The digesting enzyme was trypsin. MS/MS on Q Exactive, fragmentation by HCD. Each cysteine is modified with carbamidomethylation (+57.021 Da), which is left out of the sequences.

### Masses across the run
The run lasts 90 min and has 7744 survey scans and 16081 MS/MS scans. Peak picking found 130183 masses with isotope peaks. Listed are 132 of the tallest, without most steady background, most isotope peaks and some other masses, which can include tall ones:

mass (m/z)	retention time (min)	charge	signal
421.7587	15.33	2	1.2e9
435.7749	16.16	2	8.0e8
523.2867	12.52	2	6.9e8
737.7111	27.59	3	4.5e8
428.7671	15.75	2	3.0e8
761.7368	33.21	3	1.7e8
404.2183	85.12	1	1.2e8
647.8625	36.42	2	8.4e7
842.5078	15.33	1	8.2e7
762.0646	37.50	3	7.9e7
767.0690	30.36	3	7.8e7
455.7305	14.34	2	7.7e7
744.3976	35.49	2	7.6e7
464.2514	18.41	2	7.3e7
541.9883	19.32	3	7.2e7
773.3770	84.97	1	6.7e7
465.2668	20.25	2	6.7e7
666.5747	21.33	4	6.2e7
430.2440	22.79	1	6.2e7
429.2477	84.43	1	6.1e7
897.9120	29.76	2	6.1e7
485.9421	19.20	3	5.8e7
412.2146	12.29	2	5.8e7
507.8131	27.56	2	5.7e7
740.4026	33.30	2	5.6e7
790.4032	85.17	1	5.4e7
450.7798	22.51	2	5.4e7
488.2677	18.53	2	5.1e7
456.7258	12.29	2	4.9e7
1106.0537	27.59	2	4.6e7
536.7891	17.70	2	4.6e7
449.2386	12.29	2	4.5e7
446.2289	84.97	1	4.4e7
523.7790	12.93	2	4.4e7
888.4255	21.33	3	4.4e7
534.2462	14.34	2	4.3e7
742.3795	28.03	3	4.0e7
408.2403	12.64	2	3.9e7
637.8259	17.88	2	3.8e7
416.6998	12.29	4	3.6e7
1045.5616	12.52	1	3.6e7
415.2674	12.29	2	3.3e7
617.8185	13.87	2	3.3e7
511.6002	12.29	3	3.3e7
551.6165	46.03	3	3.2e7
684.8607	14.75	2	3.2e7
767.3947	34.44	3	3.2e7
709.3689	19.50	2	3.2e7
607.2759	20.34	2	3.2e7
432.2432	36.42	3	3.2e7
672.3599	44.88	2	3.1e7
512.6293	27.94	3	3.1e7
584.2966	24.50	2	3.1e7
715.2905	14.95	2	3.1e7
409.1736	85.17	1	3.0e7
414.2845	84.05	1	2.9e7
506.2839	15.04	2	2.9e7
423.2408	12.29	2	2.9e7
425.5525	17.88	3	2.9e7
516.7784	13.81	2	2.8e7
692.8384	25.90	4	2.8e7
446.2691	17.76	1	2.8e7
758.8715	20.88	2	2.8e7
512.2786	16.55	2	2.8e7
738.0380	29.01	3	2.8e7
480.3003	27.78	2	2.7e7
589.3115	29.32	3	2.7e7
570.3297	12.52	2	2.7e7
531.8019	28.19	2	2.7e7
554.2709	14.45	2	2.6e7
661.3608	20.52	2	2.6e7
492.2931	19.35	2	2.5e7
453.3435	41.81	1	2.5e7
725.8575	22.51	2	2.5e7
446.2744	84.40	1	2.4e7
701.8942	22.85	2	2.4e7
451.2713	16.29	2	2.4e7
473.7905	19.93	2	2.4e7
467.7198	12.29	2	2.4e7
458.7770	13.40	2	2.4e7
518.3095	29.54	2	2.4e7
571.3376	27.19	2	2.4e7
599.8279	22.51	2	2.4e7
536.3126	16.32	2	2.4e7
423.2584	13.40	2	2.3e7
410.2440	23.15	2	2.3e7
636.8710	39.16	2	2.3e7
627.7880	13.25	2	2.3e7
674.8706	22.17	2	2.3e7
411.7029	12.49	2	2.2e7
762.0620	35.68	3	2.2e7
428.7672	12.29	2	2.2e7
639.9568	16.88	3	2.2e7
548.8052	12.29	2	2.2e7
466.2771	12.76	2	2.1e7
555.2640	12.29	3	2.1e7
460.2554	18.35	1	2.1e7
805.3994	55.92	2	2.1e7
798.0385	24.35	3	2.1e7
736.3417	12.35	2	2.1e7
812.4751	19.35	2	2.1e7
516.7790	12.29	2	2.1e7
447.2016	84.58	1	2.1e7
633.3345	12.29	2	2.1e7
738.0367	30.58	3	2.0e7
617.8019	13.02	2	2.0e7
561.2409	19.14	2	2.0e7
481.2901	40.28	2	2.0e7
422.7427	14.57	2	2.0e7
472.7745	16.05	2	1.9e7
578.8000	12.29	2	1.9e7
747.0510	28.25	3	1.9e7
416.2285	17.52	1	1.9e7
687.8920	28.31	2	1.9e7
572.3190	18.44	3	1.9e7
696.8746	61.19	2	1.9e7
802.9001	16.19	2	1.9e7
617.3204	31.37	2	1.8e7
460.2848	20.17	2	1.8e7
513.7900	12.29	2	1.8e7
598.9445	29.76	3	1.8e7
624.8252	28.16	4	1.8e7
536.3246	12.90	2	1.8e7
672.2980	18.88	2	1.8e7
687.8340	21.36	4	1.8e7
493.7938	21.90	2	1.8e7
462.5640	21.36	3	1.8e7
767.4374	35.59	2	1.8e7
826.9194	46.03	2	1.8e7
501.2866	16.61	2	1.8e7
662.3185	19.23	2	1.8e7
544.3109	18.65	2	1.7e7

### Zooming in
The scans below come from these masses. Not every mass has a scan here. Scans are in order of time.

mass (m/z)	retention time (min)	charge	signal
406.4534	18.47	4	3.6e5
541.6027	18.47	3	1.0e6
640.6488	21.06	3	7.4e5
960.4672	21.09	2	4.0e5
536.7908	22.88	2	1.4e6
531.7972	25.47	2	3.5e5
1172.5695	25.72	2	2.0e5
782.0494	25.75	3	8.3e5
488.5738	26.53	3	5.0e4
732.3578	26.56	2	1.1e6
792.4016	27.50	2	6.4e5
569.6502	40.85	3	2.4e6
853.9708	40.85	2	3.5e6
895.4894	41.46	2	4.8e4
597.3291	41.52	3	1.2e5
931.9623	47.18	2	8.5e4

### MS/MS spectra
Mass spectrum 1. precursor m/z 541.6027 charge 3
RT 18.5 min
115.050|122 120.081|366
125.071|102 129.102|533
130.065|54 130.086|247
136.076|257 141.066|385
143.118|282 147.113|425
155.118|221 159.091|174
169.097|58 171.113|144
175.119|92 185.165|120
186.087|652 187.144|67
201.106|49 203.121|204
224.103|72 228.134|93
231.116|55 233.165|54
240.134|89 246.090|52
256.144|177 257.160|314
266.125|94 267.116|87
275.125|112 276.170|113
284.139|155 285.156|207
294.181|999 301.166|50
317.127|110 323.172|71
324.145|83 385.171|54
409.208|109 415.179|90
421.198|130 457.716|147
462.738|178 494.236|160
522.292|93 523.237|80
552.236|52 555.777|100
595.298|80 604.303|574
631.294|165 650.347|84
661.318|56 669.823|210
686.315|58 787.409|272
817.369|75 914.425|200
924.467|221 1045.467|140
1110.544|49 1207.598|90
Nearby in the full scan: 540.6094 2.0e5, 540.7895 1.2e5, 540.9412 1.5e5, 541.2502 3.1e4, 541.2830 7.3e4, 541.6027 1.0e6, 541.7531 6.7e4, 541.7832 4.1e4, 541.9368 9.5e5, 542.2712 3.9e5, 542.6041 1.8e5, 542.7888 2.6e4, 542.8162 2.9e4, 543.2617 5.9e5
Possible identities:
1. GGAVMPWHHQLDFK, probability 99%
Assigned peaks: 115.050 b2 | 120.081 immonium F | 129.102 y1-H2O | 130.086 y1-NH3 | 143.118 internal AV-CO | 147.113 y1 | 159.091 immonium W | 171.113 internal AV | 186.087 b3 | 203.121 internal VM-CO | 228.134 internal GAV | 231.116 internal VM | 256.144 internal PW-CO | 257.160 a4 | 266.125 internal HQ | 275.125 internal HH | 276.170 y2-H2O | 284.139 internal PW | 285.156 b4 | 294.181 y2 | 324.145 internal WH | 409.208 y3 | 415.179 internal MPW | 421.198 internal PWH | 462.738 y7++ | 494.236 internal HQLD | 522.292 y4 | 552.236 internal MPWH | 555.777 y8++ | 595.298 y9-H2O++ | 604.303 y9++ | 650.347 y5 | 669.823 y10++ | 686.315 internal PWHHQ | 787.409 y6 | 924.467 y7 | 1110.544 y8 | 1207.598 y9

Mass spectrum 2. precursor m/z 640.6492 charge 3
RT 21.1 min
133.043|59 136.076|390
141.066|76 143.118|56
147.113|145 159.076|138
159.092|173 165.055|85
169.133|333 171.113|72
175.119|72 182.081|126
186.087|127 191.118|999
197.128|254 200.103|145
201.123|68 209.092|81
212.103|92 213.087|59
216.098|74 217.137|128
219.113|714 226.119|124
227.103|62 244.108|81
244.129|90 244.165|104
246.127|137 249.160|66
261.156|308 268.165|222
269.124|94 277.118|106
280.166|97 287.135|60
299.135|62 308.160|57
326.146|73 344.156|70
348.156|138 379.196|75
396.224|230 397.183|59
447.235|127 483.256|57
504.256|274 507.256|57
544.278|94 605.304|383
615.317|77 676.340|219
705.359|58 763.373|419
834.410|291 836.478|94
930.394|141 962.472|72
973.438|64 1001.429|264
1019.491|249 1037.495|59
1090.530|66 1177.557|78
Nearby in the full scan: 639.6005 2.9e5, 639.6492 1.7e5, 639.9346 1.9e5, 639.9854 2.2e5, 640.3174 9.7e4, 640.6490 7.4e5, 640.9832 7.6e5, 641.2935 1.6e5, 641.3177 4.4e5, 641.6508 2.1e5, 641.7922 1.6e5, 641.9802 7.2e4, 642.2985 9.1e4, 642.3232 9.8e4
Possible identities:
1. AFEPVAQSAGGAASATGWNK, probability 99%
Assigned peaks: 141.066 internal SA-H2O | 143.118 internal VA-CO | 147.113 y1 | 159.076 internal SA | 159.092 immonium W | 169.133 internal PV-CO | 171.113 internal VA | 186.087 internal AGG | 191.118 a2 | 197.128 internal PV | 200.103 internal AQ | 209.092 internal EP-H2O | 216.098 internal QS | 219.113 b2 | 227.103 internal EP | 244.108 internal GW | 244.129 y2-NH3 | 261.156 y2 | 268.165 internal PVA | 269.124 internal AQS-H2O | 277.118 internal FE | 287.135 internal AQS | 344.156 internal QSAG | 348.156 b3 | 396.224 internal PVAQ | 447.235 y3 | 483.256 internal PVAQS | 504.256 y4 | 544.278 b5 | 605.304 y5 | 615.317 b6 | 676.340 y6 | 763.373 y7 | 834.410 y8 | 962.472 y10 | 1019.491 y11 | 1090.530 y12 | 1177.557 y13

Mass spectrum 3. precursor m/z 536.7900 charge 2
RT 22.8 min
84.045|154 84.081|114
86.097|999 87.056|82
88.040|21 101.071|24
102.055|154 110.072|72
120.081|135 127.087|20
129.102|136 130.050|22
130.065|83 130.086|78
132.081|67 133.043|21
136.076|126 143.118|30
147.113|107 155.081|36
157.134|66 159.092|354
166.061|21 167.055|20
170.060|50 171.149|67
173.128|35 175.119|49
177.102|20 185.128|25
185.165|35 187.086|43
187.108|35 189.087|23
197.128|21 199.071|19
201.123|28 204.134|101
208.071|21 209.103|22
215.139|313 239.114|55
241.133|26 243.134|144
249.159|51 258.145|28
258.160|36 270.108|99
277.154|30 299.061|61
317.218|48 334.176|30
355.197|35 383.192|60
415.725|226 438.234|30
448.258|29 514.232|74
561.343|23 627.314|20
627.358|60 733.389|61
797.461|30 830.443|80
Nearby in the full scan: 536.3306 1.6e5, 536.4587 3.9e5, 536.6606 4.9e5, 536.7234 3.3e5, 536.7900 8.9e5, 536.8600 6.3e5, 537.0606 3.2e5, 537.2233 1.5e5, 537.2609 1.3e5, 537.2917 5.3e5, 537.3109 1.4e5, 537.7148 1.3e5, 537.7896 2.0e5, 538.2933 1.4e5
Possible identities:
1. IEPGDIMIGK, probability 99%
Assigned peaks: 84.045 immonium E-H2O | 84.081 immonium K-NH3 | 86.097 immonium L/I | 88.040 immonium D | 102.055 immonium E | 127.087 internal PG-CO | 129.102 y1-H2O | 130.086 y1-NH3 | 147.113 y1 | 155.081 internal PG | 187.108 y2-NH3 | 204.134 y2 | 215.139 a2 | 243.134 b2 | 270.108 internal PGD | 317.218 y3 | 383.192 internal PGDI | 415.725 y8++ | 448.258 y4 | 514.232 internal PGDIM | 561.343 y5 | 627.314 internal PGDIMI | 733.389 y7 | 830.443 y8

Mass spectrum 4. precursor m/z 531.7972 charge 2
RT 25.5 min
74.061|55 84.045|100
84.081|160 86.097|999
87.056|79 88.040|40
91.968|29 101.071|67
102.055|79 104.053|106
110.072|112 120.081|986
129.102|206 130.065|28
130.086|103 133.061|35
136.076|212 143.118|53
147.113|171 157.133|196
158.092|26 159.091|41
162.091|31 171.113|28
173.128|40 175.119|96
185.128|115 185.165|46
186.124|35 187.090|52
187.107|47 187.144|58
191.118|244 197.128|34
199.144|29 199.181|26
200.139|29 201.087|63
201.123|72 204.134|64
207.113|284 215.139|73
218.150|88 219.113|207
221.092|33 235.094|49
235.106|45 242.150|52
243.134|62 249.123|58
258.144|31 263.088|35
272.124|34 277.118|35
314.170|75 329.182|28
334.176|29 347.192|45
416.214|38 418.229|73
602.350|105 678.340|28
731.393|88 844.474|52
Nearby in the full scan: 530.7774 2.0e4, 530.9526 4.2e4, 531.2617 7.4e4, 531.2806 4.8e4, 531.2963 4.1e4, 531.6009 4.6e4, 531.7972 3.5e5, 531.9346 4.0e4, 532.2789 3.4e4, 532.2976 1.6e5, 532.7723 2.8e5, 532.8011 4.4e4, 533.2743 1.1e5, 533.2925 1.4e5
Possible identities:
1. FALEAIAEAK, probability 99%
Assigned peaks: 84.045 immonium E-H2O | 84.081 immonium K-NH3 | 86.097 immonium L/I | 102.055 immonium E | 120.081 immonium F | 129.102 y1-H2O | 130.086 y1-NH3 | 147.113 y1 | 157.133 internal AL-CO | 185.128 internal AL | 191.118 a2 | 200.139 y2-H2O | 201.087 internal EA | 201.123 y2-NH3 | 215.139 internal LE-CO | 218.150 y2 | 219.113 b2 | 243.134 internal LE | 272.124 internal AEA | 314.170 internal ALE | 329.182 y3-H2O | 347.192 y3 | 418.229 y4 | 602.350 y6 | 731.393 y7 | 844.474 y8

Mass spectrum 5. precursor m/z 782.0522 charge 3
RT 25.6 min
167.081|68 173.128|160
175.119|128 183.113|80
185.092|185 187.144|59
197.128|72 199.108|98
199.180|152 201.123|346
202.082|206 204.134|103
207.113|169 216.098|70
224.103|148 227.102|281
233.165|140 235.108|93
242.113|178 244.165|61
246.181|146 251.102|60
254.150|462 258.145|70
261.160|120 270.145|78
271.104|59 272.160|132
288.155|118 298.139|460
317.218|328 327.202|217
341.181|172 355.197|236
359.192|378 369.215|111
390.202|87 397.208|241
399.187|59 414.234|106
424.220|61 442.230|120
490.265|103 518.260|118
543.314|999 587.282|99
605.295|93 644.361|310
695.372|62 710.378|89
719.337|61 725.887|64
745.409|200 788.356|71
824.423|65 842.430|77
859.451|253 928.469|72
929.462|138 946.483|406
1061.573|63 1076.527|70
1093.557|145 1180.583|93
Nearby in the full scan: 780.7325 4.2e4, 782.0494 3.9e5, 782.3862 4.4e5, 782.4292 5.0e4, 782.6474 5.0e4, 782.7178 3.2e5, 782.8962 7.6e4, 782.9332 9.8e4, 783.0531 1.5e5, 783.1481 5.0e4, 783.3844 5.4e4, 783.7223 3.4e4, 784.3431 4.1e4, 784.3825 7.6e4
Possible identities:
1. ASISPSGLYSNSSFSNTTPEAVK, probability 99%
Assigned peaks: 167.081 internal SP-H2O | 173.128 internal SI-CO | 183.113 internal SI-H2O | 185.092 internal SP | 199.108 internal TP | 201.123 internal SI | 202.082 internal SN | 207.113 internal SF-CO | 216.098 internal NT | 224.103 internal PSG-H2O | 227.102 internal PE | 235.108 internal SF | 242.113 internal PSG | 244.165 a3 | 246.181 y2 | 251.102 internal YS | 254.150 b3-H2O | 258.145 internal SGL | 270.145 internal SIS-H2O | 272.160 b3 | 288.155 internal SIS | 298.139 internal PEA | 317.218 y3 | 341.181 b4-H2O | 355.197 internal PSGL | 359.192 b4 | 397.208 internal PEAV | 399.187 internal TPEA | 518.260 internal PSGLY | 543.314 y5 | 605.295 internal PSGLYS | 644.361 y6 | 695.372 b8-H2O | 745.409 y7 | 842.430 y8-NH3 | 859.451 y8 | 928.469 y9-H2O | 929.462 y9-NH3 | 946.483 y9 | 1076.527 y10-NH3 | 1093.557 y10 | 1180.583 y11

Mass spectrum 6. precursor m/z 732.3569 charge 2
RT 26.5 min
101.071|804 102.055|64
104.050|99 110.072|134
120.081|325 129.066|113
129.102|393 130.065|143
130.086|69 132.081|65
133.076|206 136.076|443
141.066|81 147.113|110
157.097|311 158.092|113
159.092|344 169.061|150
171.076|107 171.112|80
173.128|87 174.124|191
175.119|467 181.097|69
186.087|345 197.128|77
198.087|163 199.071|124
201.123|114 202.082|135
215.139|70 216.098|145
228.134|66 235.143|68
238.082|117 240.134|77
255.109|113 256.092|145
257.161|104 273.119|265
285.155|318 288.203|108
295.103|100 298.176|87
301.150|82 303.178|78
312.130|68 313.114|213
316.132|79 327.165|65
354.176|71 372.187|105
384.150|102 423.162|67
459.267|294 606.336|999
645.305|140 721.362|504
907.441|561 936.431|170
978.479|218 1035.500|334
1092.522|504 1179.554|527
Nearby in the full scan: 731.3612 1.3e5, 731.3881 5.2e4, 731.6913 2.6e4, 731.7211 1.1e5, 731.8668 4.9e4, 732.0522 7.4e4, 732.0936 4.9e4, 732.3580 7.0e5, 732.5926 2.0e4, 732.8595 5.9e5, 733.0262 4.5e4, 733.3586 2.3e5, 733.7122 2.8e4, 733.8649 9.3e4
Possible identities:
1. VGQSGGAWDFGNIR, probability 99%
Assigned peaks: 101.071 immonium Q | 120.081 immonium F | 129.066 internal GA | 129.102 a2 | 157.097 b2 | 158.092 y1-NH3 | 159.092 immonium W | 175.119 y1 | 186.087 internal GQ | 198.087 internal QS-H2O | 202.082 internal SGG | 216.098 internal QS | 228.134 internal NI | 255.109 internal GQS-H2O | 257.161 a3 | 273.119 internal GQS | 285.155 b3 | 288.203 y2 | 354.176 b4-H2O | 372.187 b4 | 459.267 y4 | 606.336 y5 | 645.305 y12-H2O++ | 721.362 y6 | 907.441 y7 | 978.479 y8 | 1035.500 y9 | 1092.522 y10 | 1179.554 y11

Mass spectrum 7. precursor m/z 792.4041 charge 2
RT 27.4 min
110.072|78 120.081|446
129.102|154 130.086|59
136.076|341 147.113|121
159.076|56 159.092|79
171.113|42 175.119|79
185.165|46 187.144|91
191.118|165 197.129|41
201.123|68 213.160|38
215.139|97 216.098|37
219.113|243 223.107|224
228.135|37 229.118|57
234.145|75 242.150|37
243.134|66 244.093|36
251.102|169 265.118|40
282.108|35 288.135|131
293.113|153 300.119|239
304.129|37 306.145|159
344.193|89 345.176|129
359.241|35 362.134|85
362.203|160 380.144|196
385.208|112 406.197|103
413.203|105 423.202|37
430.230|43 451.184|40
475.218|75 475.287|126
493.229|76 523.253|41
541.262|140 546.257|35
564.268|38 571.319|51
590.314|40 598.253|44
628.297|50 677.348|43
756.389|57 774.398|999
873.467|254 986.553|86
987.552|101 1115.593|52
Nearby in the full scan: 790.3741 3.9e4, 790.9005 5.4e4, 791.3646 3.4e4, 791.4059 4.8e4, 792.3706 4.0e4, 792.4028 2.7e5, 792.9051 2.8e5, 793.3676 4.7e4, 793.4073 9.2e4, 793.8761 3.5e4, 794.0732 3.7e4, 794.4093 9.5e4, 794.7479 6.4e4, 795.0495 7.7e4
Possible identities:
1. FASYELVPSDIQSK, probability 99%
Assigned peaks: 120.081 immonium F | 129.102 y1-H2O | 130.086 y1-NH3 | 136.076 immonium Y | 147.113 y1 | 159.076 internal AS | 185.165 internal LV-CO | 191.118 a2 | 197.129 internal VP | 201.123 internal DI-CO | 213.160 internal LV | 215.139 internal EL-CO | 216.098 internal QS | 219.113 b2 | 223.107 internal SY-CO | 229.118 internal DI | 234.145 y2 | 242.150 internal IQ | 243.134 internal EL | 251.102 internal SY | 265.118 internal YE-CO | 282.108 internal PSD-H2O | 288.135 b3-H2O | 293.113 internal YE | 300.119 internal PSD | 306.145 b3 | 344.193 y3-H2O | 345.176 y3-NH3 | 362.134 internal SYE-H2O | 362.203 y3 | 380.144 internal SYE | 406.197 internal YEL | 413.203 internal PSDI | 451.184 internal ASYE | 475.287 y4 | 493.229 internal SYEL | 541.262 internal PSDIQ | 590.314 y5 | 598.253 b5 | 628.297 internal PSDIQS | 677.348 y6 | 756.389 y7-H2O | 774.398 y7 | 873.467 y8 | 986.553 y9 | 987.552 y9 M+1 | 1115.593 y10

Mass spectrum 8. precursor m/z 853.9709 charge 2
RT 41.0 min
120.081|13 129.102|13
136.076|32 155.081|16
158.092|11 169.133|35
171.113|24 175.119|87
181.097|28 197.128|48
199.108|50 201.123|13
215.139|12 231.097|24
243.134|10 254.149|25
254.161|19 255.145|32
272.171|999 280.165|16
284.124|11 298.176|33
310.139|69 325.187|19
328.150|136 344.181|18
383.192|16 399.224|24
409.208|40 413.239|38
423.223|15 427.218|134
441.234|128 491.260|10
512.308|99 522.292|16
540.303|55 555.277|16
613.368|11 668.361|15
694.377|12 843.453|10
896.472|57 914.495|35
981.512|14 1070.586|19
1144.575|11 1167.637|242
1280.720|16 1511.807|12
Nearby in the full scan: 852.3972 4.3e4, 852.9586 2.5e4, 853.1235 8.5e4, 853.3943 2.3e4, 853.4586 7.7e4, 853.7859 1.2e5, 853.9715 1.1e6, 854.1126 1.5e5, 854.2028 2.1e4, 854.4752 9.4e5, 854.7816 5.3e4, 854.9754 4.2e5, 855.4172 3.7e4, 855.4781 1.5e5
Possible identities:
1. VPTELPGVATEILDPR, probability 99%
Assigned peaks: 155.081 internal PG | 158.092 y1-NH3 | 169.133 a2 | 171.113 internal VA | 175.119 y1 | 181.097 internal PT-H2O | 197.128 b2 | 199.108 internal PT | 215.139 internal EL-CO | 231.097 internal TE | 243.134 internal EL | 254.149 internal PGV | 254.161 y2-H2O | 255.145 y2-NH3 | 272.171 y2 | 280.165 b3-H2O | 298.176 b3 | 310.139 internal PTE-H2O | 325.187 internal PGVA | 328.150 internal PTE | 344.181 internal TEL | 399.224 a4 | 409.208 b4-H2O | 427.218 b4 | 441.234 internal PTEL | 512.308 a5 | 522.292 b5-H2O | 540.303 b5 | 555.277 internal PGVATE | 613.368 y5 | 694.377 b7 | 843.453 y7 | 914.495 y8 | 1070.586 y10 | 1167.637 y11 | 1280.720 y12

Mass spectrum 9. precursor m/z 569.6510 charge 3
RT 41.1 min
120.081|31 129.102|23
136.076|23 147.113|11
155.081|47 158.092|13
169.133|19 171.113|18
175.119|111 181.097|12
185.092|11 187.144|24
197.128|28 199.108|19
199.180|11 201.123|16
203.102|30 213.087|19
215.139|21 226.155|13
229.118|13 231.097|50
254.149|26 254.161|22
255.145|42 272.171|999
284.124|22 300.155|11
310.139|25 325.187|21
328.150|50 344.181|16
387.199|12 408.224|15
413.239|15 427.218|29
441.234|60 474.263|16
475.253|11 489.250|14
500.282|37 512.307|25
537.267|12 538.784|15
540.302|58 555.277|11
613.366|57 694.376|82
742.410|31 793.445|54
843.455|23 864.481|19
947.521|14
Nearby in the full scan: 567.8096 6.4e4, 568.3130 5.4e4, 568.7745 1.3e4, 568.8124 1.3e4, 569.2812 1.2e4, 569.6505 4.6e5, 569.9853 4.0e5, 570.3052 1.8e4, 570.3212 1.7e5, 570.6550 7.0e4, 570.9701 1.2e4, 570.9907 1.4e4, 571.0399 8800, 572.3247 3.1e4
Same neutral mass as scan 8, in a different charge state and at about the same time. Shared peaks include that scan's b2, b4, b5, b7, y1, y2, y5 and y7.
Possible identities:
1. VPTELPGVATEILDPR, probability 99%
Assigned peaks: 155.081 internal PG | 158.092 y1-NH3 | 169.133 a2 | 171.113 internal VA | 175.119 y1 | 181.097 internal PT-H2O | 185.092 internal DP-CO | 197.128 b2 | 199.108 internal PT | 201.123 internal LD-CO | 203.102 internal TE-CO | 213.087 internal DP | 229.118 internal LD | 231.097 internal TE | 254.149 internal PGV | 254.161 y2-H2O | 255.145 y2-NH3 | 272.171 y2 | 310.139 internal PTE-H2O | 325.187 internal PGVA | 328.150 internal PTE | 344.181 internal TEL | 387.199 y3 | 427.218 b4 | 441.234 internal PTEL | 500.282 y4 | 512.307 a5 | 540.302 b5 | 555.277 internal PGVATE | 613.366 y5 | 694.376 b7 | 742.410 y6 | 793.445 b8 | 843.455 y7 | 864.481 b9 | 947.521 b10-H2O

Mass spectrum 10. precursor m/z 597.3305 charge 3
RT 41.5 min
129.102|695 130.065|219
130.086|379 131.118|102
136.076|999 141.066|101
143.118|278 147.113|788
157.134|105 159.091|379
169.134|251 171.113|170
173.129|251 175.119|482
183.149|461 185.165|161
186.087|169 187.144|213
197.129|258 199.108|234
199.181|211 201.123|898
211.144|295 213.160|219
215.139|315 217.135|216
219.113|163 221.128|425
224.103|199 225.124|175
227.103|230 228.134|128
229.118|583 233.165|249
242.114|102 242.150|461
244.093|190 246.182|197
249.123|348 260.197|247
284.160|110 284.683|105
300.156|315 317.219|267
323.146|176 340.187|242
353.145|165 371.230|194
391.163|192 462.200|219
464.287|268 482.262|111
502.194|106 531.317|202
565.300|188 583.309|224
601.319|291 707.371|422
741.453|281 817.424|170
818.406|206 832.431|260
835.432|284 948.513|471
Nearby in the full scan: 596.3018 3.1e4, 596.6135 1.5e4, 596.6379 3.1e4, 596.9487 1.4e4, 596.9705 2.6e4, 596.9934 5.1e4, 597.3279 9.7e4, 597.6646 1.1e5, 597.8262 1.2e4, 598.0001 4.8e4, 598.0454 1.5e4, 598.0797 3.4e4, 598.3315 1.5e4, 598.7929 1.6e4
Possible identities:
1. VEASTLIQLQNEFAVK, probability 99%
Assigned peaks: 129.102 y1-H2O | 130.086 y1-NH3 | 147.113 y1 | 201.123 a2 | 229.118 b2 | 246.182 y2 | 300.156 b3 | 317.219 y3 | 391.163 internal NEF | 462.200 internal NEFA | 464.287 y4 | 583.309 b6-H2O | 601.319 b6 | 707.371 y6 | 817.424 y7-H2O | 818.406 y7-NH3 | 835.432 y7 | 948.513 y8

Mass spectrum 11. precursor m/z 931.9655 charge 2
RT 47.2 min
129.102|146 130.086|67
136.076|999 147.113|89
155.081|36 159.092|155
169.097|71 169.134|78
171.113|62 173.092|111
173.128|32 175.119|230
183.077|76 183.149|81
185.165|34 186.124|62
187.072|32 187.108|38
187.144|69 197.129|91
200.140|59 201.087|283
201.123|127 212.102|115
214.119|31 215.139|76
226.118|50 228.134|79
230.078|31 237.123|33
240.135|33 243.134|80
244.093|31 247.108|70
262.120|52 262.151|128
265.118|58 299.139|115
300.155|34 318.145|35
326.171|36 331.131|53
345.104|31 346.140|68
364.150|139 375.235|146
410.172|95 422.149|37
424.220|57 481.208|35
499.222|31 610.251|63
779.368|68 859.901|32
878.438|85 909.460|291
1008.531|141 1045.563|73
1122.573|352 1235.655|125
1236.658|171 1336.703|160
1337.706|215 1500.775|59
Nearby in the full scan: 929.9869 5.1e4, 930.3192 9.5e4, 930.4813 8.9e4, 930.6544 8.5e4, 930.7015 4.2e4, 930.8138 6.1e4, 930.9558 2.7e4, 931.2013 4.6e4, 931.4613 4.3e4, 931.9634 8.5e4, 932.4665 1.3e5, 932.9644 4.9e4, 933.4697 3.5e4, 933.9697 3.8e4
Possible identities:
1. EAYYTINVCNFILSR, probability 99%
Assigned peaks: 136.076 immonium Y | 173.092 a2 | 173.128 internal LS-CO | 175.119 y1 | 183.077 b2-H2O | 186.124 internal NV-CO | 187.144 internal TI-CO | 197.129 internal TI-H2O | 200.140 internal IN-CO | 201.087 b2 | 201.123 internal LS | 214.119 internal NV | 215.139 internal TI | 228.134 internal IN | 237.123 internal YT-CO | 247.108 internal YT-H2O | 262.120 internal NF | 262.151 y2 | 265.118 internal YT | 346.140 b3-H2O | 364.150 b3 | 375.235 y3 | 422.149 internal CNF | 499.222 internal AYYT | 610.251 b5-H2O | 909.460 y7 | 1008.531 y8 | 1122.573 y9 | 1235.655 y10 | 1236.658 y10 M+1 | 1336.703 y11 | 1337.706 y11 M+1

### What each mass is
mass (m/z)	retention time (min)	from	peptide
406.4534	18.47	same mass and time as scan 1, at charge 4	GGAVMPWHHQLDFK
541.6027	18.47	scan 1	GGAVMPWHHQLDFK
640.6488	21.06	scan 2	AFEPVAQSAGGAASATGWNK
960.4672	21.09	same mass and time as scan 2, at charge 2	AFEPVAQSAGGAASATGWNK
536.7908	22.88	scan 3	IEPGDIMIGK
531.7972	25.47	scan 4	FALEAIAEAK
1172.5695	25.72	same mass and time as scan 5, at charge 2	ASISPSGLYSNSSFSNTTPEAVK
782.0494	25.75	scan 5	ASISPSGLYSNSSFSNTTPEAVK
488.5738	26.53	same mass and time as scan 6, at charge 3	VGQSGGAWDFGNIR
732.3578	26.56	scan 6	VGQSGGAWDFGNIR
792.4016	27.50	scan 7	FASYELVPSDIQSK
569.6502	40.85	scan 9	VPTELPGVATEILDPR
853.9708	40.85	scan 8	VPTELPGVATEILDPR
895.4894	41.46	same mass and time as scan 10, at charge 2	VEASTLIQLQNEFAVK
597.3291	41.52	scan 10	VEASTLIQLQNEFAVK
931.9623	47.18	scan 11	EAYYTINVCNFILSR